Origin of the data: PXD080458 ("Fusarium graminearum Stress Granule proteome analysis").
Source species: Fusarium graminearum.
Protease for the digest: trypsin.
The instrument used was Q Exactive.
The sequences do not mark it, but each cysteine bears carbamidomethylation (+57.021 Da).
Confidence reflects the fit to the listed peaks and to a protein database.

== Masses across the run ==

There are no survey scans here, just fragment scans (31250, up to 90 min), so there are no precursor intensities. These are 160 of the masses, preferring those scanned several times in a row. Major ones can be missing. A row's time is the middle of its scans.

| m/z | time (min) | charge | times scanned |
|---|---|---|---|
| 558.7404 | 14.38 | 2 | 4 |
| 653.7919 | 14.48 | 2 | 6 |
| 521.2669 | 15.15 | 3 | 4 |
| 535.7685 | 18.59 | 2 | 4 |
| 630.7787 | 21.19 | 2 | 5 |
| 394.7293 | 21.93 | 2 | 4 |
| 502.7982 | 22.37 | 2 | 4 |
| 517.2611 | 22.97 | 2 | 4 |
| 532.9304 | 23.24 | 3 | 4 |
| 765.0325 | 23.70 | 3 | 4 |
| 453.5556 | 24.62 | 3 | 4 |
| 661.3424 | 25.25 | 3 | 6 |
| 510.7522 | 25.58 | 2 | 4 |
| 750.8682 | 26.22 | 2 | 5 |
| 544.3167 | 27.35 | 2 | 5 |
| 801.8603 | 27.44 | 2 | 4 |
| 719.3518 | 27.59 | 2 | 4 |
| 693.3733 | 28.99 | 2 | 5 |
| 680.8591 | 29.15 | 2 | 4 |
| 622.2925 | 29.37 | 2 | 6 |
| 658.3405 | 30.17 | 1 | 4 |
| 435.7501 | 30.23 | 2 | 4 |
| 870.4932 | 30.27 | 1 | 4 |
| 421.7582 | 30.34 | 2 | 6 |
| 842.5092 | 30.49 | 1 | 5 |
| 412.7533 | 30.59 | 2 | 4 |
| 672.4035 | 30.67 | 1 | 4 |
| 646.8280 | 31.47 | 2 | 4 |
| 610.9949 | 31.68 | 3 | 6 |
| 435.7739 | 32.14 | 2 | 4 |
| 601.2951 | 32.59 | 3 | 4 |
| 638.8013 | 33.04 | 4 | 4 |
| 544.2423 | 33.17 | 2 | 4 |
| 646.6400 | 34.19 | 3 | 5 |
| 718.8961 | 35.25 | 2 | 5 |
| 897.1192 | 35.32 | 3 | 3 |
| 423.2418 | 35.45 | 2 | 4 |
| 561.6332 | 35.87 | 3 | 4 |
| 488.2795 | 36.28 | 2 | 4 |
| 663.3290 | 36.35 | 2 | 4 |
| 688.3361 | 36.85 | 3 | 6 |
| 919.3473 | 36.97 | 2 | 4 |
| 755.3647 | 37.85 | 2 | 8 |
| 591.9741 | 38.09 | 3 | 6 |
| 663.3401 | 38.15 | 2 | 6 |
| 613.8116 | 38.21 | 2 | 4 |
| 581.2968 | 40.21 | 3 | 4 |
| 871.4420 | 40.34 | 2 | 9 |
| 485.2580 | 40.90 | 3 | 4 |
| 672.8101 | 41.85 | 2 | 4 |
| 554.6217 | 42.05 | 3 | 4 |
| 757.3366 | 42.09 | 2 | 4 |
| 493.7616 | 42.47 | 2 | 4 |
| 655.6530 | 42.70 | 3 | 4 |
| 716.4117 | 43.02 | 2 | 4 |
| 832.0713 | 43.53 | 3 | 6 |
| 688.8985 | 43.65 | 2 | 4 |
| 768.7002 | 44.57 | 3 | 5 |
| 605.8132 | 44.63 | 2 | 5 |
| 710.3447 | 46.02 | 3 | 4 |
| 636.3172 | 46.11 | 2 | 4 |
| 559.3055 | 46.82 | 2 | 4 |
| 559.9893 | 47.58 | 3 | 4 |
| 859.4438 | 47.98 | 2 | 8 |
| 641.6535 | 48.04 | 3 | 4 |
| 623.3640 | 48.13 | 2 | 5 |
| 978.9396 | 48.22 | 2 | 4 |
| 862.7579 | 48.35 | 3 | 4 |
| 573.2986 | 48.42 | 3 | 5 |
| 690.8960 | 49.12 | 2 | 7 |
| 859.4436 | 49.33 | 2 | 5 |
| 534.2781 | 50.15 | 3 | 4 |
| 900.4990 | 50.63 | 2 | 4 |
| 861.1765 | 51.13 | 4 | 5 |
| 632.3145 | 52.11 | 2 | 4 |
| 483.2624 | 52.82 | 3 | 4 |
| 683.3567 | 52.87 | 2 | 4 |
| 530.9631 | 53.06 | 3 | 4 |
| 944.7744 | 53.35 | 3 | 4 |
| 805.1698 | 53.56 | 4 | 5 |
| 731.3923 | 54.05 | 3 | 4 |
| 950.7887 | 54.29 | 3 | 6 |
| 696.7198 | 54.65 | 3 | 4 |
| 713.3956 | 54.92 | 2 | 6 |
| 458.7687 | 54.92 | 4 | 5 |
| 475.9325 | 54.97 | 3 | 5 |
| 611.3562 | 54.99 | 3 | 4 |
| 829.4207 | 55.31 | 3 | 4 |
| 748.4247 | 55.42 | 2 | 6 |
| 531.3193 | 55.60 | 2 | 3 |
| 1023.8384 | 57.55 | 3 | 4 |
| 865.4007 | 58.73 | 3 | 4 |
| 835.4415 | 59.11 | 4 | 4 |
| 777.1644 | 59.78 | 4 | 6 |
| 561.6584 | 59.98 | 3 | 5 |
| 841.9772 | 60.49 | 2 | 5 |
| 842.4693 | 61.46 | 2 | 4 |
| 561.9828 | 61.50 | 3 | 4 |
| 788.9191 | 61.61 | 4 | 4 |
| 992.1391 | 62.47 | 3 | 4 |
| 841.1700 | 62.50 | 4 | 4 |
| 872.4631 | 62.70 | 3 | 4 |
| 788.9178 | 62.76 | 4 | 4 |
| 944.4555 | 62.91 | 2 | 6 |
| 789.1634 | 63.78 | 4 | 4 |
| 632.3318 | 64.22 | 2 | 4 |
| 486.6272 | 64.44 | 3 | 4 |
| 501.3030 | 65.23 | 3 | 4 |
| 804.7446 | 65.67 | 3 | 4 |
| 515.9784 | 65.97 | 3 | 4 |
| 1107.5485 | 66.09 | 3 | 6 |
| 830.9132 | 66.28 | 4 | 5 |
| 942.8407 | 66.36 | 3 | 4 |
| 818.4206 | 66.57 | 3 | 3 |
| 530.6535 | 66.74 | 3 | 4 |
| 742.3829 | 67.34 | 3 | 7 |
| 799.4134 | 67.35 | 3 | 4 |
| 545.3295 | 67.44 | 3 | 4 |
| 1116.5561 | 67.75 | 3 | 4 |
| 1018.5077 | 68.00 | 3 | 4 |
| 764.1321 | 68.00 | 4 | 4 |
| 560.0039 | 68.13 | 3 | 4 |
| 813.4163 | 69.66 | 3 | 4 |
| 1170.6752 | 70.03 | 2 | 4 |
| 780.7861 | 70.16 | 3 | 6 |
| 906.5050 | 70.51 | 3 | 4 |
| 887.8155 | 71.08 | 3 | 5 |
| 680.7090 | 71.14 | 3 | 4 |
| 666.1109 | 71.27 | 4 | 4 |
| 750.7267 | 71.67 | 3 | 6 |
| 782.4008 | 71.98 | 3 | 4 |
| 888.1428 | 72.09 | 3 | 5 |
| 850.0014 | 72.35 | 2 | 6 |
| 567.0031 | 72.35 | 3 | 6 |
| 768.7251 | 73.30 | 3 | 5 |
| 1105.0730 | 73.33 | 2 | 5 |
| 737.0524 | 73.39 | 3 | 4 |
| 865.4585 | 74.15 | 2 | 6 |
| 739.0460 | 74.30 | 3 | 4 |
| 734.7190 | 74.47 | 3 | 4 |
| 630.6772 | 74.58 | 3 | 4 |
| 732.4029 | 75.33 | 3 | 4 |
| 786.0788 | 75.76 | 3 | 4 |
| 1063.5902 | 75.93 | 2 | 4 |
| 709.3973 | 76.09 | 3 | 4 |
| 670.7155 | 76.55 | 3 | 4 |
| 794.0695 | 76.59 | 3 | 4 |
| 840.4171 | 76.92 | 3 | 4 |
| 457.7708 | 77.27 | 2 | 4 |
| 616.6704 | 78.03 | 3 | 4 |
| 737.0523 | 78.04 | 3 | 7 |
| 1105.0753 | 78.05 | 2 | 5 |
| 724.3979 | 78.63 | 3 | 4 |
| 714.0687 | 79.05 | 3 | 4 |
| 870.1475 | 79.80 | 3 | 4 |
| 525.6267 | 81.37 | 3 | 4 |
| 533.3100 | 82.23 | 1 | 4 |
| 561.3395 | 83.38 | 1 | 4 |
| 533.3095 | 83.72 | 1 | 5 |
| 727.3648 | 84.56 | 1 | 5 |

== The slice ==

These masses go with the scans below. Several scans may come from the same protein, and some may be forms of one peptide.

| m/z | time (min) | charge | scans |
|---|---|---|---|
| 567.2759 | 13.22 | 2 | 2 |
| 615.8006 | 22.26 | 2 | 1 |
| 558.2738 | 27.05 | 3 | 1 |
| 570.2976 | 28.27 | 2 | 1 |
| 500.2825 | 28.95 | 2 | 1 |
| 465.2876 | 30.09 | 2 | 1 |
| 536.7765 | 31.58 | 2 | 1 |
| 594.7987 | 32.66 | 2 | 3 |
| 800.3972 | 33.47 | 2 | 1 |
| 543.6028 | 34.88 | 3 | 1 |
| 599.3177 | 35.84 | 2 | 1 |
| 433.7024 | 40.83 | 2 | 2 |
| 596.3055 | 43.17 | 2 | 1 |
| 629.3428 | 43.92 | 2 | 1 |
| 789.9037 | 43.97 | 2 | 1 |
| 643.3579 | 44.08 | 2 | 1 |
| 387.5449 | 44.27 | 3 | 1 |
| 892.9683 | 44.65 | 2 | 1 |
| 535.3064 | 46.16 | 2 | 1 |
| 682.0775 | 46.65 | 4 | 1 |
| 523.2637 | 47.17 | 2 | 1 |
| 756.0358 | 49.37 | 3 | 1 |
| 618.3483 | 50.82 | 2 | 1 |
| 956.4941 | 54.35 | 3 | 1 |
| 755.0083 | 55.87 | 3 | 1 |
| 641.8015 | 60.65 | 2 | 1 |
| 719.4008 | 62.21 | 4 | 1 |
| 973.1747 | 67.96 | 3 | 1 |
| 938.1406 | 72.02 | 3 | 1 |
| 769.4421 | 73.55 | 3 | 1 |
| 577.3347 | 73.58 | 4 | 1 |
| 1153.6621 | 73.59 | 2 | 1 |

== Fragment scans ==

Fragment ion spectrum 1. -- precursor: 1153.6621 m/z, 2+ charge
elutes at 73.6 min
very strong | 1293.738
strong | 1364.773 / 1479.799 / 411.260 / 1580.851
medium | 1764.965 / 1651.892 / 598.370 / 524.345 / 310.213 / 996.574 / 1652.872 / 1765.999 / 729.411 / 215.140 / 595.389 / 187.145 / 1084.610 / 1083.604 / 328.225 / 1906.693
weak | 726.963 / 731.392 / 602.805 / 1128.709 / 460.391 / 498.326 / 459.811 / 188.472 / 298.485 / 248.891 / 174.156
Possible peptides:
1) TLLTILATDAPISPAVMPNVLR 99%
Interpreted peaks: 187.145 is a2; 215.140 is b2; 310.213 is b3-H2O; 328.225 is b3; 411.260 is b4-H2O; 524.345 is b5-H2O; 598.370 is y5; 729.411 is y6; 996.574 is y9; 1083.604 is y10; 1084.610 is y10+i; 1293.738 is y12; 1364.773 is y13; 1479.799 is y14; 1580.851 is y15; 1651.892 is y16; 1764.965 is y17

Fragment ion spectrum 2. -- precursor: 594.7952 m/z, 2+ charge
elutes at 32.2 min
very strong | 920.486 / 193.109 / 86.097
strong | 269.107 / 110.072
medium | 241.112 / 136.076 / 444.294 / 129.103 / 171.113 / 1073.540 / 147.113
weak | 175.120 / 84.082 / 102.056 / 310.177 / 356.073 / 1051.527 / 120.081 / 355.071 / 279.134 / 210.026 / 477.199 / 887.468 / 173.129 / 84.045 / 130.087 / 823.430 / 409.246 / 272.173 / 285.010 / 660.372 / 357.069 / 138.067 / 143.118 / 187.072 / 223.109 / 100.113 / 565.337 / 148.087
Possible peptides:
1) HMPYTDIVGR 99%
Interpreted peaks: 86.097 is immonium L/I; 110.072 is immonium H; 136.076 is immonium Y; 175.120 is y1; 241.112 is a2; 269.107 is b2; 444.294 is y4; 477.199 is PYTD internal; 660.372 is y6; 823.430 is y7; 920.486 is y8; 1051.527 is y9

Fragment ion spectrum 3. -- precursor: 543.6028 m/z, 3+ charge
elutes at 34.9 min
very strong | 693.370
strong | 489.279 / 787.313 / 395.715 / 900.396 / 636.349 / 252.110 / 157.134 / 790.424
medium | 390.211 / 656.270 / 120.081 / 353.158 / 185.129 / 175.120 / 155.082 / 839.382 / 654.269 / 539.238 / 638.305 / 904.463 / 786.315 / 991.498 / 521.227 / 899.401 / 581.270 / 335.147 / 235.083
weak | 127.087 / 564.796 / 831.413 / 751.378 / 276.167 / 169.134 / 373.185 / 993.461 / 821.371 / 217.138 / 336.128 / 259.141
Possible peptides:
1) NHTWVSGGPGFVNTR 99%
Interpreted peaks: 120.081 is immonium F; 127.087 is GP-CO internal; 155.082 is GP internal; 175.120 is y1; 235.083 is b2-NH3; 252.110 is b2; 259.141 is y2-NH3; 276.167 is y2; 335.147 is b3-H2O; 336.128 is b3-NH3; 353.158 is b3; 373.185 is y3-NH3; 390.211 is y3; 395.715 is y7^2; 489.279 is y4; 521.227 is b4-H2O; 539.238 is b4; 636.349 is y5; 638.305 is b5; 693.370 is y6; 790.424 is y7; 821.371 is b8-H2O; 839.382 is b8; 904.463 is y9; 991.498 is y10; 993.461 is b10

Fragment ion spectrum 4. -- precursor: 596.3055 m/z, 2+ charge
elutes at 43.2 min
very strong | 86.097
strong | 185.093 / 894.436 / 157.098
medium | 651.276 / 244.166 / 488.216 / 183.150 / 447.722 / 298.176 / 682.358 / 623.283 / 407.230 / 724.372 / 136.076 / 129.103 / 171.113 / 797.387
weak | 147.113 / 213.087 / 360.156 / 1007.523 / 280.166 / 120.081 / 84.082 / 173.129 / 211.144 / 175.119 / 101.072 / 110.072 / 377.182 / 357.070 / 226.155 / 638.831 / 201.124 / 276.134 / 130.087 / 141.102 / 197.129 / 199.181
Possible peptides:
1) SPLPDFQYPK 99%
Interpreted peaks: 84.082 is immonium K-NH3; 86.097 is immonium L/I; 101.072 is immonium Q; 120.081 is immonium F; 129.103 is y1-H2O; 130.087 is y1-NH3; 136.076 is immonium Y; 147.113 is y1; 157.098 is a2; 183.150 is PL-CO internal; 185.093 is b2; 211.144 is PL internal; 213.087 is PD internal; 226.155 is y2-H2O; 244.166 is y2; 276.134 is FQ internal; 280.166 is b3-H2O; 298.176 is b3; 360.156 is PDF internal; 407.230 is y3; 447.722 is y7^2; 488.216 is PDFQ internal; 651.276 is PDFQY internal; 682.358 is y5; 797.387 is y6; 894.436 is y7; 1007.523 is y8

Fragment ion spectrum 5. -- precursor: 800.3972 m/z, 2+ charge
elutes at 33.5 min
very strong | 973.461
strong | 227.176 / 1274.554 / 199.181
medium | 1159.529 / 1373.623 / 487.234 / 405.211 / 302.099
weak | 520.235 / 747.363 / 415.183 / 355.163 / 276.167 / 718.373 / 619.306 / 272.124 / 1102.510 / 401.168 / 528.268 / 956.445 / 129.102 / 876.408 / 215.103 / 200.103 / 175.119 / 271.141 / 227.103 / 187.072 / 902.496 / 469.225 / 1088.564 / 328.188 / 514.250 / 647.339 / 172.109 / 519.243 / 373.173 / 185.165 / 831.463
Possible peptides:
1) LLVDGEPEQVDETR 99%
Interpreted peaks: 175.119 is y1; 187.072 is GE internal; 199.181 is a2; 215.103 is VD internal; 227.103 is EP internal; 227.176 is b2; 272.124 is VDG internal; 276.167 is y2; 302.099 is DGE internal; 328.188 is LVD internal; 355.163 is PEQ internal; 401.168 is VDGE internal; 405.211 is y3; 487.234 is y8^2; 520.235 is y4; 619.306 is y5; 747.363 is y6; 876.408 is y7; 973.461 is y8; 1102.510 is y9; 1159.529 is y10; 1274.554 is y11; 1373.623 is y12
Probable second peptide in the scan: QAAQSWGANEGQAELKDEQAGEAIAKDEQK/4 at m/z 800.88, with 200.103 is b2; 271.141 is b3; 519.243 is y4; 647.339 is y5; 718.373 is y6; 831.463 is y7; 902.496 is y8; 1088.564 is y10

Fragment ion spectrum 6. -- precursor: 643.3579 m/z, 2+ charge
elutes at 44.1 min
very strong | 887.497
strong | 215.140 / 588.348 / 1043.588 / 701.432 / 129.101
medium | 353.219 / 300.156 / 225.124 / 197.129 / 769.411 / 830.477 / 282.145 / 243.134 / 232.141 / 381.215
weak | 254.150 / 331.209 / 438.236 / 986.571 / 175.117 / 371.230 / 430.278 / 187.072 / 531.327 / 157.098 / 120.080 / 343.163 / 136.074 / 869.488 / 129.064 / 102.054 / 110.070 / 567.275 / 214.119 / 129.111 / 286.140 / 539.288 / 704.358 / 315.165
Possible peptides:
1) EIGVGEIGTVVGR 99%
Interpreted peaks: 102.054 is a1; 157.098 is GV internal; 175.117 is y1; 187.072 is GE internal; 214.119 is GVG internal; 215.140 is a2; 225.124 is b2-H2O; 232.141 is y2; 243.134 is b2; 282.145 is b3-H2O; 286.140 is VGE internal; 300.156 is b3; 331.209 is y3; 343.163 is GVGE internal; 371.230 is IGTV internal; 381.215 is b4-H2O; 430.278 is y4; 438.236 is b5-H2O; 531.327 is y5; 567.275 is b6-H2O; 588.348 is y6; 701.432 is y7; 830.477 is y8; 869.488 is y9-H2O; 887.497 is y9; 986.571 is y10; 1043.588 is y11

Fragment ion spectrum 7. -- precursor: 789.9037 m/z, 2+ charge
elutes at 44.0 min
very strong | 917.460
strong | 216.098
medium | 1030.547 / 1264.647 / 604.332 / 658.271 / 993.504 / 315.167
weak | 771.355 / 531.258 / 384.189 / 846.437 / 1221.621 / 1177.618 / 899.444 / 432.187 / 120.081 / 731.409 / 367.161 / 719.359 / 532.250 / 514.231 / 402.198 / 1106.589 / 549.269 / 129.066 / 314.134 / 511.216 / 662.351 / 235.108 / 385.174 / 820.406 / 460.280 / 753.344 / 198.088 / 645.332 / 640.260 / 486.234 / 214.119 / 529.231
Possible peptides:
1) TNVSFIPTDGSAELK 99%
Interpreted peaks: 120.081 is immonium F; 198.088 is b2-H2O; 214.119 is NV internal; 216.098 is b2; 235.108 is SF internal; 314.134 is PTD internal; 315.167 is b3; 384.189 is b4-H2O; 385.174 is b4-NH3; 402.198 is b4; 460.280 is y4; 531.258 is b5-H2O; 549.269 is b5; 604.332 is y6; 645.332 is b6-NH3; 662.351 is b6; 719.359 is y7; 820.406 is y8; 899.444 is y9-H2O; 917.460 is y9; 1030.547 is y10; 1177.618 is y11; 1264.647 is y12

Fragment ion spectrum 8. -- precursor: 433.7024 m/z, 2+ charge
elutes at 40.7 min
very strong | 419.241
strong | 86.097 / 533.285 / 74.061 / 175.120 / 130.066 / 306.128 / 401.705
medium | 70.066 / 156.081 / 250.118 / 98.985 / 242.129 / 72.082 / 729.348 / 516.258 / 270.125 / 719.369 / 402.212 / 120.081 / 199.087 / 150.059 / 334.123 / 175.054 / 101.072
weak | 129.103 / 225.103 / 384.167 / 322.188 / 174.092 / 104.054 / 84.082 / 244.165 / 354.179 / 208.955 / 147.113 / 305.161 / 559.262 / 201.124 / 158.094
Possible peptides: no peptide assigned

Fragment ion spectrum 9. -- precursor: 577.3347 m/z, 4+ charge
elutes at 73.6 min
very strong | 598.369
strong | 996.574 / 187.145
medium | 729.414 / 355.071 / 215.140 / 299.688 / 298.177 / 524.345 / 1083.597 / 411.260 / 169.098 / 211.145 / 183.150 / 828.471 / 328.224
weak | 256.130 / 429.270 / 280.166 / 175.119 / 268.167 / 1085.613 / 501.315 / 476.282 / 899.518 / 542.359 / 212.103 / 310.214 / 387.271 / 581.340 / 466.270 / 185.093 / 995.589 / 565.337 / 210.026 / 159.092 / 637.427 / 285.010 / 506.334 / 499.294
The same neutral mass as scan 1, in a different charge state and at about the same time. The peaks in common include that scan's b2, b3, y5, y6, y9 and y10.
Possible peptides:
1) TLLTILATDAPISPAVMPNVLR 99%
Interpreted peaks: 169.098 is AP internal; 175.119 is y1; 183.150 is PI-CO internal; 185.093 is SP internal; 187.145 is a2; 211.145 is PI internal; 212.103 is PN internal; 215.140 is b2; 256.130 is SPA internal; 268.167 is PAV internal; 280.166 is PIS-H2O internal; 298.177 is PIS internal; 299.688 is y5^2; 310.214 is b3-H2O; 328.224 is b3; 387.271 is y3; 411.260 is b4-H2O; 429.270 is b4; 466.270 is PISPA internal; 501.315 is y4; 524.345 is b5-H2O; 542.359 is b5; 565.337 is PISPAV internal; 581.340 is y5-NH3; 598.369 is y5; 637.427 is b6-H2O; 729.414 is y6; 828.471 is y7; 899.518 is y8; 995.589 is b10-H2O; 996.574 is y9; 1083.597 is y10

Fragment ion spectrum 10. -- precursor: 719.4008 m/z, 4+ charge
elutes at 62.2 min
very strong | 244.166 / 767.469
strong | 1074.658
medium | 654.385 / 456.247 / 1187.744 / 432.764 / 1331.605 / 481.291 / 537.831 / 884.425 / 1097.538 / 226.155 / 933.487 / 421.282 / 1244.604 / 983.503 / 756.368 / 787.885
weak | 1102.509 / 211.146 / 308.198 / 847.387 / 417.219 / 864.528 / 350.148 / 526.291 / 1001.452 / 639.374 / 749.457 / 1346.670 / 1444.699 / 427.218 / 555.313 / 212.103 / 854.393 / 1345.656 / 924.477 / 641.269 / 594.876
Possible peptides:
1) KPLSEVLPPLILGTATFNVQYHPDPK 99%
Interpreted peaks: 211.146 is PL internal; 226.155 is b2; 244.166 is y2; 308.198 is LPP internal; 350.148 is HPD internal; 421.282 is LPPL internal; 427.218 is PLSE internal; 432.764 is b8^2; 456.247 is y4; 481.291 is b9^2; 526.291 is PLSEV internal; 537.831 is b10^2; 555.313 is b5; 639.374 is PLSEVL internal; 654.385 is b6; 749.457 is b7-H2O; 756.368 is y6; 767.469 is b7; 787.885 is y14^2; 864.528 is b8; 884.425 is y7; 983.503 is y8; 1074.658 is b10; 1097.538 is y9; 1187.744 is b11; 1244.604 is y10; 1345.656 is y11; 1346.670 is y11+i

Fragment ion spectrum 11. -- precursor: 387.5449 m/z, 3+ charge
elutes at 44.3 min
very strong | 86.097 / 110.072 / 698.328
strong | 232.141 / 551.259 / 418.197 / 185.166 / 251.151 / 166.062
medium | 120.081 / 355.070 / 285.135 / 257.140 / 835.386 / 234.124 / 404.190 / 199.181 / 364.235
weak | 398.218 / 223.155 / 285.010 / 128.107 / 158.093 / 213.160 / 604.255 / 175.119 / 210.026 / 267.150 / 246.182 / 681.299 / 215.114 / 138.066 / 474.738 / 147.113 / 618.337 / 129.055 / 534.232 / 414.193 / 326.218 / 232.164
Possible peptides:
1) VIIHFFGDGR 99%
Interpreted peaks: 86.097 is immonium L/I; 110.072 is immonium H; 120.081 is immonium F; 158.093 is y1-NH3; 175.119 is y1; 185.166 is a2; 213.160 is b2; 215.114 is y2-NH3; 223.155 is IH-CO internal; 232.141 is y2; 251.151 is IH internal; 257.140 is HF-CO internal; 285.135 is HF internal; 364.235 is IIH internal; 398.218 is IHF internal; 404.190 is y4; 418.197 is y7^2; 474.738 is y8^2; 534.232 is y5-NH3; 551.259 is y5; 681.299 is y6-NH3; 698.328 is y6; 835.386 is y7

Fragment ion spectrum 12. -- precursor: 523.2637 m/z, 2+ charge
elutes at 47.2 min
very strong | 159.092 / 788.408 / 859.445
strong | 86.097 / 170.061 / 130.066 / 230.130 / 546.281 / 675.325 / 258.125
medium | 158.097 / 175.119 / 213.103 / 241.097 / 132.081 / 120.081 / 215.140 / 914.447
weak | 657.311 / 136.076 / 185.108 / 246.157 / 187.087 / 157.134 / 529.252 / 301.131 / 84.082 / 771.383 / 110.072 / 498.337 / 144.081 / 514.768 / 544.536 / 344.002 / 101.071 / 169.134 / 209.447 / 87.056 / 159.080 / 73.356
Possible peptides:
1) WALENWAR 99%
Interpreted peaks: 86.097 is immonium L/I; 87.056 is immonium N; 159.092 is immonium W; 175.119 is y1; 230.130 is a2; 246.157 is y2; 258.125 is b2; 301.131 is NW internal; 529.252 is y4-NH3; 546.281 is y4; 657.311 is y5-H2O; 675.325 is y5; 771.383 is y6-NH3; 788.408 is y6; 859.445 is y7

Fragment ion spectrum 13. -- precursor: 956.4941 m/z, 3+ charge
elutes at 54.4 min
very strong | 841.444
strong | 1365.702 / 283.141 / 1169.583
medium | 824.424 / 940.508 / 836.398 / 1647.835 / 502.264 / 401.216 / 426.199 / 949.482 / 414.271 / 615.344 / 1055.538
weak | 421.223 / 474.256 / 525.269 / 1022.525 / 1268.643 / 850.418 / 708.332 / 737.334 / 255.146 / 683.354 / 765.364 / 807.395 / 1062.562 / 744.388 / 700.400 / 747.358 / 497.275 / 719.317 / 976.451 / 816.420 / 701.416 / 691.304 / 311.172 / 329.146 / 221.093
Possible peptides:
1) VLCATGYALISAPGQPVNDVPEITPER 99%
Interpreted peaks: 221.093 is GY internal; 283.141 is PGQ internal; 311.172 is PVN internal; 329.146 is VND internal; 401.216 is y3; 421.223 is y7^2; 426.199 is PVND internal; 502.264 is y4; 525.269 is PVNDV internal; 615.344 is y5; 683.354 is y12^2; 744.388 is y6; 747.358 is b7-H2O; 765.364 is b7; 824.424 is y15^2; 836.398 is b8; 841.444 is y7; 940.508 is y8; 949.482 is b9; 1055.538 is y9; 1062.562 is b10; 1169.583 is y10; 1268.643 is y11; 1365.702 is y12; 1647.835 is y15

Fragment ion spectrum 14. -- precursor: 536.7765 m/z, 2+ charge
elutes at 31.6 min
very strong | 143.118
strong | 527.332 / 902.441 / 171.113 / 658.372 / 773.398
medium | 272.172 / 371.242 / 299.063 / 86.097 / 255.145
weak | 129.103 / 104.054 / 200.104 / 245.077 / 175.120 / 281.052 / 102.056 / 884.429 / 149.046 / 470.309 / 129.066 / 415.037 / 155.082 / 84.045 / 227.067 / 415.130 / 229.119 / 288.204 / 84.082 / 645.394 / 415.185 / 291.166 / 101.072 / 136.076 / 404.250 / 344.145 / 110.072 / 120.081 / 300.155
Possible peptides:
1) AVEDMGVVPR 99%
Interpreted peaks: 84.045 is immonium E-H2O; 102.056 is immonium E; 104.054 is immonium M; 143.118 is a2; 171.113 is b2; 175.120 is y1; 227.067 is ED-H2O internal; 229.119 is VE internal; 245.077 is ED internal; 255.145 is y2-NH3; 272.172 is y2; 300.155 is b3; 344.145 is VED internal; 371.242 is y3; 415.185 is b4; 470.309 is y4; 527.332 is y5; 658.372 is y6; 773.398 is y7; 884.429 is y8-H2O; 902.441 is y8

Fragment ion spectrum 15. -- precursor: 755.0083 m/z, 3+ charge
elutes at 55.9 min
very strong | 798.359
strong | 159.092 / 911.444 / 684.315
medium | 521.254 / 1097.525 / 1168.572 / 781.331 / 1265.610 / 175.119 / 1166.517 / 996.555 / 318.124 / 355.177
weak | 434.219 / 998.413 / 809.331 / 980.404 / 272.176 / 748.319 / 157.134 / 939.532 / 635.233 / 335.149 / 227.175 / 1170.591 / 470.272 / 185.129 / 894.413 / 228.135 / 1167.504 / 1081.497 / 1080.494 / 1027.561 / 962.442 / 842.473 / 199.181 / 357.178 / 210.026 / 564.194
Possible peptides:
1) IAGDEFDYSPAWINYSVCR 99%
Interpreted peaks: 157.134 is a2; 159.092 is immonium W; 175.119 is y1; 185.129 is b2; 228.135 is IN internal; 318.124 is y2-NH3; 335.149 is y2; 355.177 is PAW internal; 357.178 is b4; 434.219 is y3; 521.254 is y4; 684.315 is y5; 748.319 is b7; 781.331 is y6-NH3; 798.359 is y6; 894.413 is y7-NH3; 911.444 is y7; 980.404 is b9-H2O; 998.413 is b9; 1080.494 is y8-NH3; 1081.497 is y8-NH3+i; 1097.525 is y8; 1265.610 is y10

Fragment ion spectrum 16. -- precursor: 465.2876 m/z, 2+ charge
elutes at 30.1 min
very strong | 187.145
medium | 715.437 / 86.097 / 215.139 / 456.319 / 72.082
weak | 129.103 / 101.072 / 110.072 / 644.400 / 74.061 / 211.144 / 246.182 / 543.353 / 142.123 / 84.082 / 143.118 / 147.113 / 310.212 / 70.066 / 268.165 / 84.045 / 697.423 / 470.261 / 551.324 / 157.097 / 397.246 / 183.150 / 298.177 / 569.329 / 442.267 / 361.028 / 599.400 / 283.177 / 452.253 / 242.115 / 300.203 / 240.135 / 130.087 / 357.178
Possible peptides:
1) TIATSPLVK 99%
Interpreted peaks: 70.066 is immonium P; 72.082 is immonium V; 74.061 is a1; 84.082 is immonium K-NH3; 86.097 is immonium L/I; 129.103 is y1-H2O; 130.087 is y1-NH3; 147.113 is y1; 183.150 is PL-CO internal; 187.145 is a2; 211.144 is PL internal; 215.139 is b2; 246.182 is y2; 268.165 is b3-H2O; 298.177 is SPL internal; 310.212 is PLV internal; 357.178 is ATSP internal; 397.246 is SPLV internal; 456.319 is y4; 543.353 is y5; 644.400 is y6; 697.423 is y7-H2O; 715.437 is y7

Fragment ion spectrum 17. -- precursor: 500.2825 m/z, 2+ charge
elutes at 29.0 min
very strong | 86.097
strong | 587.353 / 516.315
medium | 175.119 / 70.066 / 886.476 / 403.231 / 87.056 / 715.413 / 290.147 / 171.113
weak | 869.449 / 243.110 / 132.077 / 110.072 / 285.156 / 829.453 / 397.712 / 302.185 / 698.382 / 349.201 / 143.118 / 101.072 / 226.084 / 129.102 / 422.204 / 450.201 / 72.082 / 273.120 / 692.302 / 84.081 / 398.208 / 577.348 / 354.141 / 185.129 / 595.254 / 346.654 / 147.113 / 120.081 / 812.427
Possible peptides:
1) LGNQALLDR 99%
Interpreted peaks: 86.097 is immonium L/I; 87.056 is immonium N; 101.072 is immonium Q; 143.118 is a2; 171.113 is b2; 175.119 is y1; 185.129 is AL internal; 243.110 is NQ internal; 273.120 is y2-NH3; 285.156 is b3; 290.147 is y2; 349.201 is y6-H2O^2; 403.231 is y3; 516.315 is y4; 587.353 is y5; 698.382 is y6-NH3; 715.413 is y6; 812.427 is y7-NH3; 829.453 is y7; 869.449 is y8-NH3; 886.476 is y8

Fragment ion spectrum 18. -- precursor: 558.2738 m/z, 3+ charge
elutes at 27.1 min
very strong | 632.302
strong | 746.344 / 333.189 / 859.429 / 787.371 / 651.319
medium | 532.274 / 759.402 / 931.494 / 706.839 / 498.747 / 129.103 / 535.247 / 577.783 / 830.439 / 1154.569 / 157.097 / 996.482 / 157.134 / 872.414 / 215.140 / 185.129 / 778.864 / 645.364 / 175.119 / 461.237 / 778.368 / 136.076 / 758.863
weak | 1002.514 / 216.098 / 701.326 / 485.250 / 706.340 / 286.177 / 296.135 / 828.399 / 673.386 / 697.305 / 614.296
Possible peptides:
1) VGSQFGTHLNPSDTGR 99%
Interpreted peaks: 129.103 is a2; 157.097 is b2; 175.119 is y1; 216.098 is y4-NH3^2; 296.135 is GTH internal; 333.189 is y3; 498.747 is y9^2; 535.247 is y5; 577.783 is y11^2; 614.296 is y6-H2O; 632.302 is y6; 651.319 is y12^2; 706.340 is y13-H2O^2; 706.839 is y13-NH3^2; 746.344 is y7; 758.863 is y14^2; 778.368 is y15-H2O^2; 778.864 is y15-NH3^2; 787.371 is y15^2; 859.429 is y8; 996.482 is y9

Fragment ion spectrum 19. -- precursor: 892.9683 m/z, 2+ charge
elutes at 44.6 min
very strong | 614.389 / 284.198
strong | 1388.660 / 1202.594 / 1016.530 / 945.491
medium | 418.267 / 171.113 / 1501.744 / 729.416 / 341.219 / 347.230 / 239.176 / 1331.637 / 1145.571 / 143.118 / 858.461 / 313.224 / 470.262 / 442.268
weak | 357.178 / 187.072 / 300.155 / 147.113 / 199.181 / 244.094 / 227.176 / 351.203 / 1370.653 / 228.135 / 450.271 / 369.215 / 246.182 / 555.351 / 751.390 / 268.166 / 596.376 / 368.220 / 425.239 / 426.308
Possible peptides:
1) GLILGEGEASEDPVATVK 99%
Interpreted peaks: 143.118 is a2; 147.113 is y1; 171.113 is b2; 187.072 is GE internal; 199.181 is LI-CO internal; 227.176 is LI internal; 244.094 is GEG internal; 246.182 is y2; 268.166 is PVA internal; 284.198 is b3; 300.155 is LGE internal; 347.230 is y3; 357.178 is LGEG internal; 369.215 is PVAT internal; 418.267 is y4; 596.376 is y6-H2O; 614.389 is y6; 729.416 is y7; 858.461 is y8; 945.491 is y9; 1016.530 is y10; 1145.571 is y11; 1202.594 is y12; 1331.637 is y13; 1370.653 is y14-H2O; 1388.660 is y14; 1501.744 is y15

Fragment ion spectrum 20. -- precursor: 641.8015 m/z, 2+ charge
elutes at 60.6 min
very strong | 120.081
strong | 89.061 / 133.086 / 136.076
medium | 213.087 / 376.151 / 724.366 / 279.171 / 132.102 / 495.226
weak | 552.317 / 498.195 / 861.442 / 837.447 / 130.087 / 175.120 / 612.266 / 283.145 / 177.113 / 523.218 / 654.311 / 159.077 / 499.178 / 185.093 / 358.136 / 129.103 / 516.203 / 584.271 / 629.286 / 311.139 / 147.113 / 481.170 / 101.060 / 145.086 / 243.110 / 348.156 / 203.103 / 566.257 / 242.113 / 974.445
Possible peptides:
1) SADGNALPDYFL 90%
Interpreted peaks: 120.081 is immonium F; 132.102 is y1; 136.076 is immonium Y; 159.077 is b2; 185.093 is PD-CO internal; 213.087 is PD internal; 243.110 is GNA internal; 279.171 is y2; 283.145 is YF-CO internal; 311.139 is YF internal; 358.136 is ADGN internal; 376.151 is PDY internal; 498.195 is b6-H2O; 499.178 is b6-NH3; 516.203 is b6; 523.218 is PDYF internal; 612.266 is b7-NH3; 629.286 is b7; 654.311 is y5

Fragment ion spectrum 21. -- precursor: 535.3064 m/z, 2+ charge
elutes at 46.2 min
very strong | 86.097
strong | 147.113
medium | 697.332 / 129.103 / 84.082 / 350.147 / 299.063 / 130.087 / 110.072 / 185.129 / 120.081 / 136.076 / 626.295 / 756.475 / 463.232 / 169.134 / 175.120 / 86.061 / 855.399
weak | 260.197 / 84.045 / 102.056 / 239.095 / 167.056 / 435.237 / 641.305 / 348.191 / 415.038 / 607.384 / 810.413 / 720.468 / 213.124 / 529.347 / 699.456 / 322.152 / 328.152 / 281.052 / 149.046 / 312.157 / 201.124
Possible peptides:
1) (pyro)-QTHLYALLK 99%
Interpreted peaks: 84.045 is a1; 84.082 is immonium K-NH3; 86.097 is immonium L/I; 110.072 is immonium H; 129.103 is y1-H2O; 130.087 is y1-NH3; 136.076 is immonium Y; 147.113 is y1; 185.129 is AL internal; 260.197 is y2; 322.152 is a3; 348.191 is LYA internal; 350.147 is b3; 435.237 is a4; 463.232 is b4; 607.384 is y5; 626.295 is b5; 697.332 is b6; 720.468 is y6; 810.413 is b7

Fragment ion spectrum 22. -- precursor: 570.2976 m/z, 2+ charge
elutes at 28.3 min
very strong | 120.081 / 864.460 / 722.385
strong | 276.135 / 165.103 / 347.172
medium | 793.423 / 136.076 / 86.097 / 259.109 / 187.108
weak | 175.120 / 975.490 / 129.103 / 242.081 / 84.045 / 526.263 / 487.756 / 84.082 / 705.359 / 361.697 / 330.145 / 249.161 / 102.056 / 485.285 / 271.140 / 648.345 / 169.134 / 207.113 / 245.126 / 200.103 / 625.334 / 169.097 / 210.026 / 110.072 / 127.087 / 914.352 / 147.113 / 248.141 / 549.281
Possible peptides:
1) FQAAPVTYSR 99%
Interpreted peaks: 84.045 is immonium Q-NH3; 120.081 is immonium F; 136.076 is immonium Y; 169.097 is AP internal; 175.120 is y1; 200.103 is QA internal; 245.126 is y2-NH3; 248.141 is a2; 259.109 is b2-NH3; 271.140 is QAA internal; 276.135 is b2; 330.145 is b3-NH3; 347.172 is b3; 361.697 is y6^2; 487.756 is y9-H2O^2; 526.263 is y4; 625.334 is y5; 705.359 is y6-NH3; 722.385 is y6; 793.423 is y7; 864.460 is y8; 975.490 is y9-NH3

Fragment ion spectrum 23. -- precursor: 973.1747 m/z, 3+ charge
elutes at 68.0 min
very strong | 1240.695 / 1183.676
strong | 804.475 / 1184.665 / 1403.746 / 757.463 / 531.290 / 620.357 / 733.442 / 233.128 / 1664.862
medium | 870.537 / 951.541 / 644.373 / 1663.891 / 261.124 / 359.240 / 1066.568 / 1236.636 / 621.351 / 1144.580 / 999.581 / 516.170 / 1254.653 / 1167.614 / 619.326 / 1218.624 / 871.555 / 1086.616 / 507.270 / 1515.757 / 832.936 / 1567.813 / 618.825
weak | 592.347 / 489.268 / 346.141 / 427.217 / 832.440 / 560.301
Possible peptides:
1) ALAHNILAFDTSPYYGPSEILLGDALR 99%
Interpreted peaks: 233.128 is PY-CO internal; 261.124 is PY internal; 359.240 is y3; 427.217 is PSEI internal; 507.270 is b5; 531.290 is y5; 592.347 is y11^2; 618.825 is b12-H2O^2; 619.326 is b12-NH3^2; 620.357 is b6; 644.373 is y6; 733.442 is b7; 757.463 is y7; 804.475 is b8; 832.440 is y15^2; 832.936 is y15^2+i; 870.537 is y8; 951.541 is b9; 999.581 is y9; 1066.568 is b10; 1086.616 is y10; 1167.614 is b11; 1183.676 is y11; 1236.636 is b12-H2O; 1240.695 is y12; 1254.653 is b12; 1403.746 is y13; 1663.891 is y15

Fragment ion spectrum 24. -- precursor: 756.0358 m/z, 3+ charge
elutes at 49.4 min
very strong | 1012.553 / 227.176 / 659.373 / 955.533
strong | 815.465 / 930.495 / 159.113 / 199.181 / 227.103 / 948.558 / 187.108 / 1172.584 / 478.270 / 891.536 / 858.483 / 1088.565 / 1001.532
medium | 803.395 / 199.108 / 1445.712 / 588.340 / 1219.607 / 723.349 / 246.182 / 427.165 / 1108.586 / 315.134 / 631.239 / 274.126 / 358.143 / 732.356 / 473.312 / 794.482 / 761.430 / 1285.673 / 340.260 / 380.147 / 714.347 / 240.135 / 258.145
Possible peptides:
1) SVATYDLAPEMSADGVADQVVK 99%
Interpreted peaks: 159.113 is a2; 187.108 is b2; 199.108 is PE-CO internal; 227.103 is PE internal; 240.135 is b3-H2O; 246.182 is y2; 258.145 is b3; 315.134 is ADQ internal; 358.143 is PEM internal; 380.147 is TYD internal; 473.312 is y4; 588.340 is y5; 631.239 is PEMSAD internal; 659.373 is y6; 714.347 is y14-H2O^2; 723.349 is y14^2; 732.356 is b7-H2O; 803.395 is b8-H2O; 815.465 is y8; 930.495 is y9; 1001.532 is y10; 1088.565 is y11; 1219.607 is y12; 1445.712 is y14

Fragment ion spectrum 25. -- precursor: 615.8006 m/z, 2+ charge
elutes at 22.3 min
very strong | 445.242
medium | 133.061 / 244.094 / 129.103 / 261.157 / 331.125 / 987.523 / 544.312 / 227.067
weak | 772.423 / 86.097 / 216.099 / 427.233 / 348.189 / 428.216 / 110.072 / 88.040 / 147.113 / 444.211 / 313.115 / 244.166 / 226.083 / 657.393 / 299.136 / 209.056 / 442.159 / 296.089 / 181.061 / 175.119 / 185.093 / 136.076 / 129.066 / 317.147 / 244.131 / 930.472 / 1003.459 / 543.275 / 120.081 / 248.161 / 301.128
Possible peptides:
1) DQSQDLVPSNK 99%
Interpreted peaks: 86.097 is immonium L/I; 88.040 is a1; 129.103 is y1-H2O; 147.113 is y1; 185.093 is PS internal; 216.099 is a2; 226.083 is b2-H2O; 227.067 is b2-NH3; 244.094 is b2; 244.131 is y2-NH3; 261.157 is y2; 299.136 is PSN internal; 313.115 is b3-H2O; 331.125 is b3; 348.189 is y3; 427.233 is y4-H2O; 428.216 is y4-NH3; 442.159 is b4-NH3; 444.211 is SQDL internal; 445.242 is y4; 544.312 is y5; 657.393 is y6; 772.423 is y7; 987.523 is y9

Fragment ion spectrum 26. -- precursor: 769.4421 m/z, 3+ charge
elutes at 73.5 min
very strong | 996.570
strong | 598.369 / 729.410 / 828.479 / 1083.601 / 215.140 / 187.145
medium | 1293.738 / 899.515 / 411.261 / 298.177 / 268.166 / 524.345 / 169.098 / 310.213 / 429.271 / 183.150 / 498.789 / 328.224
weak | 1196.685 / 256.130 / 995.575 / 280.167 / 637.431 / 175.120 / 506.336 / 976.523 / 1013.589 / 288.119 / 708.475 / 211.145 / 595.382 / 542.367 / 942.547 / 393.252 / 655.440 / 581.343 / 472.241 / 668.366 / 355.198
Same neutral mass as scan 1, in a different charge state and at about the same time. The peaks in common include that scan's b2, b3, y5, y6, y9, y10 and y12.
Possible peptides:
1) TLLTILATDAPISPAVMPNVLR 99%
Interpreted peaks: 169.098 is AP internal; 175.120 is y1; 183.150 is PI-CO internal; 187.145 is a2; 211.145 is PI internal; 215.140 is b2; 256.130 is SPA internal; 268.166 is PAV internal; 280.167 is PIS-H2O internal; 288.119 is ATD internal; 298.177 is PIS internal; 310.213 is b3-H2O; 328.224 is b3; 355.198 is SPAV internal; 411.261 is b4-H2O; 429.271 is b4; 498.789 is y9^2; 524.345 is b5-H2O; 581.343 is y5-NH3; 598.369 is y5; 637.431 is b6-H2O; 655.440 is b6; 729.410 is y6; 828.479 is y7; 899.515 is y8; 942.547 is b9; 995.575 is b10-H2O; 996.570 is y9; 1013.589 is b10; 1083.601 is y10; 1196.685 is y11; 1293.738 is y12

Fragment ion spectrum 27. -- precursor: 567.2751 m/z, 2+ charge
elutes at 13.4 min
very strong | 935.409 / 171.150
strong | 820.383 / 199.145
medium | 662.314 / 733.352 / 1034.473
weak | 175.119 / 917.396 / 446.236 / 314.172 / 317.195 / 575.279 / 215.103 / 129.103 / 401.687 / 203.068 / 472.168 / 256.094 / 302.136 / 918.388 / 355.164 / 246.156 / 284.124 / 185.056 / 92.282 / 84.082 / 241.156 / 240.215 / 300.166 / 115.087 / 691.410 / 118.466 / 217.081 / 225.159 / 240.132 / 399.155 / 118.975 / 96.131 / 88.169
Possible peptides:
1) VVDSASEEAAR 99%
Interpreted peaks: 171.150 is a2; 175.119 is y1; 185.056 is DS-H2O internal; 199.145 is b2; 203.068 is DS internal; 215.103 is VD internal; 217.081 is SE internal; 246.156 is y2; 284.124 is VDS-H2O internal; 300.166 is y3-NH3; 302.136 is VDS internal; 314.172 is b3; 317.195 is y3; 401.687 is y8-H2O^2; 446.236 is y4; 575.279 is y5; 662.314 is y6; 733.352 is y7; 820.383 is y8; 917.396 is y9-H2O; 918.388 is y9-NH3; 935.409 is y9; 1034.473 is y10

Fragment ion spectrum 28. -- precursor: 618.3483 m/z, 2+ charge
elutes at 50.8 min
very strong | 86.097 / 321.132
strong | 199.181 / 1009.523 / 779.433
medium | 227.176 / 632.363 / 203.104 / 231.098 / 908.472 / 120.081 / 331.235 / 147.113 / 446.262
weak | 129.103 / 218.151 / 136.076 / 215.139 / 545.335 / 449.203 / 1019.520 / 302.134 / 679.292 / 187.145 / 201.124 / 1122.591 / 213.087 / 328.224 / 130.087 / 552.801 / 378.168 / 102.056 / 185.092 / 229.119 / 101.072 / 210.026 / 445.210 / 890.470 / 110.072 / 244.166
Possible peptides:
1) LLTEFSVDLAK 99%
Interpreted peaks: 86.097 is immonium L/I; 102.056 is immonium E; 120.081 is immonium F; 129.103 is y1-H2O; 130.087 is y1-NH3; 147.113 is y1; 187.145 is LT-CO internal; 199.181 is a2; 201.124 is y2-NH3; 203.104 is TE-CO internal; 213.087 is TE-H2O internal; 215.139 is LT internal; 218.151 is y2; 227.176 is b2; 229.119 is DL internal; 231.098 is TE internal; 302.134 is SVD internal; 328.224 is b3; 331.235 is y3; 378.168 is TEF internal; 446.262 is y4; 449.203 is FSVD internal; 545.335 is y5; 552.801 is y10-H2O^2; 632.363 is y6; 779.433 is y7; 890.470 is y8-H2O; 908.472 is y8; 1009.523 is y9

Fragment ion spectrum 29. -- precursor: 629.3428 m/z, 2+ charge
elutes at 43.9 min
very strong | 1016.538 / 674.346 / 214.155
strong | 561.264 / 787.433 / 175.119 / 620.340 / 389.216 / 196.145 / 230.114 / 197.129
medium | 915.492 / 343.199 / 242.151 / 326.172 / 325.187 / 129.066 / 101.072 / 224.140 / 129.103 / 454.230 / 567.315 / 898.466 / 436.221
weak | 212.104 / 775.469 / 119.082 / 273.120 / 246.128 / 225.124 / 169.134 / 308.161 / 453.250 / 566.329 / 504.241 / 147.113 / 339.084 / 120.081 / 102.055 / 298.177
Possible peptides:
1) QITQLLGDVDR 99%
Interpreted peaks: 101.072 is a1; 175.119 is y1; 212.104 is TQ-H2O internal; 214.155 is a2; 224.140 is b2-H2O; 225.124 is b2-NH3; 230.114 is TQ internal; 242.151 is b2; 273.120 is y2-NH3; 325.187 is b3-H2O; 326.172 is b3-NH3; 343.199 is b3; 389.216 is y3; 453.250 is b4-H2O; 454.230 is b4-NH3; 504.241 is y4; 561.264 is y5; 566.329 is b5-H2O; 567.315 is b5-NH3; 620.340 is parent-H2O^2; 674.346 is y6; 787.433 is y7; 898.466 is y8-NH3; 915.492 is y8; 1016.538 is y9

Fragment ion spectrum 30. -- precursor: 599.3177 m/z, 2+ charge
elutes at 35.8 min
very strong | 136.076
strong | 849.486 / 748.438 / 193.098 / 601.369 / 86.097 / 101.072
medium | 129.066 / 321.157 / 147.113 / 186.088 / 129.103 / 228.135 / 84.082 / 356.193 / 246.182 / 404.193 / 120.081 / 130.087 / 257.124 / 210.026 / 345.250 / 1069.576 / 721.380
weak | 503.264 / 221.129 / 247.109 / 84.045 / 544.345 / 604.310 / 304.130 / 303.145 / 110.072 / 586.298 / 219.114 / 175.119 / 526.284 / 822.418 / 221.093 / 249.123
Possible peptides:
1) GAGYTFGAQVVK 99%
Interpreted peaks: 84.045 is immonium Q-NH3; 84.082 is immonium K-NH3; 101.072 is a2; 120.081 is immonium F; 129.066 is b2; 129.103 is y1-H2O; 130.087 is y1-NH3; 136.076 is immonium Y; 147.113 is y1; 186.088 is b3; 193.098 is GY-CO internal; 221.093 is GY internal; 221.129 is TF-CO internal; 228.135 is QV internal; 246.182 is y2; 249.123 is TF internal; 257.124 is GAQ internal; 345.250 is y3; 356.193 is GAQV internal; 404.193 is FGAQ internal; 526.284 is y10-H2O^2; 544.345 is y5; 601.369 is y6; 748.438 is y7; 849.486 is y8; 1069.576 is y10

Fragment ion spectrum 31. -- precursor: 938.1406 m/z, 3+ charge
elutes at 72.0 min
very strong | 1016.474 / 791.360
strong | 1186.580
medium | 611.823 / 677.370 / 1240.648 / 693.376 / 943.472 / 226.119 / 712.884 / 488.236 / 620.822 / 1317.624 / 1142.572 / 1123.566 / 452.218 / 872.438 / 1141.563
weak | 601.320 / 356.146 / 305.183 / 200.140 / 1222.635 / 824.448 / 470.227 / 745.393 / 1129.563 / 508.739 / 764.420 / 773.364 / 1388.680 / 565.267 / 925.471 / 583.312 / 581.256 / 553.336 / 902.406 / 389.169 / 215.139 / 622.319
Possible peptides:
1) TTEGVLGDVAPTVLAAMGLPQPEEMTGK 99%
Interpreted peaks: 226.119 is PQ internal; 305.183 is y3; 356.146 is PEE internal; 389.169 is b4; 452.218 is PQPE internal; 470.227 is b5-H2O; 488.236 is b5; 508.739 is y9^2; 553.336 is PTVLAA internal; 565.267 is y5; 581.256 is PQPEE internal; 583.312 is b6-H2O; 601.320 is b6; 773.364 is b8; 791.360 is y7; 872.438 is b9; 902.406 is y8-NH3; 925.471 is b10-H2O; 943.472 is b10; 1016.474 is y9; 1123.566 is b12-H2O; 1129.563 is y10; 1141.563 is b12; 1142.572 is b12+i; 1186.580 is y11; 1222.635 is b13-H2O; 1240.648 is b13; 1317.624 is y12

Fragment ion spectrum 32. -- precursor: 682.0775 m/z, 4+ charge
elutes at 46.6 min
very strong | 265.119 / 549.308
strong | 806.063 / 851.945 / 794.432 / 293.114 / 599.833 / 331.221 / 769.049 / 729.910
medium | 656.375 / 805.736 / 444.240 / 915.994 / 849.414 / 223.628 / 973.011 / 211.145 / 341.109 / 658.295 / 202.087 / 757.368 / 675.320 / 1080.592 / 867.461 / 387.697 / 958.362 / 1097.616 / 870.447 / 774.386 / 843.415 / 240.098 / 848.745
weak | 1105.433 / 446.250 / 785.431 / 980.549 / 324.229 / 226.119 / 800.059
Possible peptides:
1) YEQGGDMNKDEFLTPIIVGGDDRR 99%
Interpreted peaks: 211.145 is PI internal; 223.628 is y3^2; 265.119 is a2; 293.114 is b2; 324.229 is PII internal; 331.221 is y2; 387.697 is y7^2; 444.240 is y8^2; 446.250 is y3; 549.308 is y10^2; 599.833 is y11^2; 656.375 is y12^2; 658.295 is y6-NH3; 675.320 is y6; 729.910 is y13^2; 757.368 is y7-NH3; 769.049 is y21^3; 774.386 is y7; 785.431 is y14-H2O^2; 794.432 is y14^2; 851.945 is y15^2; 870.447 is y8-NH3; 915.994 is y16^2; 973.011 is y17^2; 1080.592 is y10-NH3; 1097.616 is y10

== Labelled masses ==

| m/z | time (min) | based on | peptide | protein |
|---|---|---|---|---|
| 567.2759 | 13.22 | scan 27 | VVDSASEEAAR | Arginine biosynthesis bifunctional protein ArgJ, mitochondrial (A0A4E9DVG6) |
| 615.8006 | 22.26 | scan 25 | DQSQDLVPSNK | 2,3-bisphosphoglycerate-independent phosphoglycerate mutase (A0A4E9DVD8) |
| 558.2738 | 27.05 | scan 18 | VGSQFGTHLNPSDTGR | Chromosome 2, complete genome (I1RV68) |
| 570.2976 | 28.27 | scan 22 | FQAAPVTYSR | Arginine biosynthesis bifunctional protein ArgJ, mitochondrial (A0A4E9DVG6) |
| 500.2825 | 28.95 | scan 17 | LGNQALLDR | Chromosome 2, complete genome (I1RV68) |
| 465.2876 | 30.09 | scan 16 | TIATSPLVK | Arginine biosynthesis bifunctional protein ArgJ, mitochondrial (A0A4E9DVG6) |
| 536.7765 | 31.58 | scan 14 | AVEDMGVVPR | Chromosome 2, complete genome (I1RV68) |
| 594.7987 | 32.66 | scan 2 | HMPYTDIVGR | Chromosome 2, complete genome (I1RV68) |
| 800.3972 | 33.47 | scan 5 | LLVDGEPEQVDETR | Arginine biosynthesis bifunctional protein ArgJ, mitochondrial (A0A4E9DVG6) |
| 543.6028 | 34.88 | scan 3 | NHTWVSGGPGFVNTR | Chromosome 2, complete genome (I1RV68) |
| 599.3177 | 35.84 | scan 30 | GAGYTFGAQVVK | Serine/threonine-protein phosphatase (A0A4E9DZC1) |
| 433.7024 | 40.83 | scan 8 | unassigned | - |
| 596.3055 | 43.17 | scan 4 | SPLPDFQYPK | 2,3-bisphosphoglycerate-independent phosphoglycerate mutase (A0A4E9DVD8) |
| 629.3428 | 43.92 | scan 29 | QITQLLGDVDR | 2,3-bisphosphoglycerate-independent phosphoglycerate mutase (A0A4E9DVD8) |
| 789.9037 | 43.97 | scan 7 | TNVSFIPTDGSAELK | Arginine biosynthesis bifunctional protein ArgJ, mitochondrial (A0A4E9DVG6) |
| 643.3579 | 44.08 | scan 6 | EIGVGEIGTVVGR | 2,3-bisphosphoglycerate-independent phosphoglycerate mutase (A0A4E9DVD8) |
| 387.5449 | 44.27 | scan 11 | VIIHFFGDGR | 2,3-bisphosphoglycerate-independent phosphoglycerate mutase (A0A4E9DVD8) |
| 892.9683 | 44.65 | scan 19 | GLILGEGEASEDPVATVK | 2,3-bisphosphoglycerate-independent phosphoglycerate mutase (A0A4E9DVD8) |
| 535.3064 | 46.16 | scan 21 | (pyro)-QTHLYALLK | 2,3-bisphosphoglycerate-independent phosphoglycerate mutase (A0A4E9DVD8) |
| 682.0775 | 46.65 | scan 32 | YEQGGDMNKDEFLTPIIVGGDDRR | 2,3-bisphosphoglycerate-independent phosphoglycerate mutase (A0A4E9DVD8) |
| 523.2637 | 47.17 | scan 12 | WALENWAR | Chromosome 2, complete genome (I1RV68) |
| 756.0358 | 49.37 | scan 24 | SVATYDLAPEMSADGVADQVVK | 2,3-bisphosphoglycerate-independent phosphoglycerate mutase (A0A4E9DVD8) |
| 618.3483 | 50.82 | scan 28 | LLTEFSVDLAK | Arginine biosynthesis bifunctional protein ArgJ, mitochondrial (A0A4E9DVG6) |
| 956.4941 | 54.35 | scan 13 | VLCATGYALISAPGQPVNDVPEITPER | Arginine biosynthesis bifunctional protein ArgJ, mitochondrial (A0A4E9DVG6) |
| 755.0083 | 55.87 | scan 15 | IAGDEFDYSPAWINYSVCR | Chromosome 2, complete genome (I1RV68) |
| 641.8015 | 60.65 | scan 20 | SADGNALPDYFL | Serine/threonine-protein phosphatase (A0A4E9DZC1) |
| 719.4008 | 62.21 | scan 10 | KPLSEVLPPLILGTATFNVQYHPDPK | Chromosome 2, complete genome (I1RV68) |
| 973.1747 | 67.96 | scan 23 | ALAHNILAFDTSPYYGPSEILLGDALR | Chromosome 2, complete genome (I1RV68) |
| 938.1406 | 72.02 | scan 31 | TTEGVLGDVAPTVLAAMGLPQPEEMTGK | 2,3-bisphosphoglycerate-independent phosphoglycerate mutase (A0A4E9DVD8) |
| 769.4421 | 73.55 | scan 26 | TLLTILATDAPISPAVMPNVLR | Arginine biosynthesis bifunctional protein ArgJ, mitochondrial (A0A4E9DVG6) |
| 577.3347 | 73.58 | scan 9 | TLLTILATDAPISPAVMPNVLR | Arginine biosynthesis bifunctional protein ArgJ, mitochondrial (A0A4E9DVG6) |
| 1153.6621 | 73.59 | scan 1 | TLLTILATDAPISPAVMPNVLR | Arginine biosynthesis bifunctional protein ArgJ, mitochondrial (A0A4E9DVG6) |

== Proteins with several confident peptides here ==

- Scans 1, 5, 7, 9, 13, 16, 22, 26, 27 and 28: 8 peptides of Arginine biosynthesis bifunctional protein ArgJ, mitochondrial (FUG_LOCUS356057, A0A4E9DVG6, Gibberella zeae). These scans cover residues 451-460, 594-615, 664-674, 691-701, 706-714 and 727-782 of its 825 residues.
- Scans 2, 3, 10, 12, 14, 15, 17, 18 and 23: 9 peptides of Chromosome 2, complete genome (FG08131.1, I1RV68, Gibberella zeae). These scans cover residues 5-67, 87-105, 191-199, 264-287 and 344-368 of its 387 residues.
- Scans 4, 6, 11, 19, 21, 24, 25, 29, 31 and 32: 10 peptides of 2,3-bisphosphoglycerate-independent phosphoglycerate mutase (FUG_LOCUS356017, A0A4E9DVD8, Gibberella zeae). These scans cover residues 552-560, 570-579, 599-611, 630-647, 650-673, 692-712, 782-814 and 912-939 of its 945 residues.
- Scans 20 and 30: 2 peptides of Serine/threonine-protein phosphatase (FUG_LOCUS337094, A0A4E9DZC1, Gibberella zeae). These scans cover residues 228-239 and 321-332 of its 332 residues.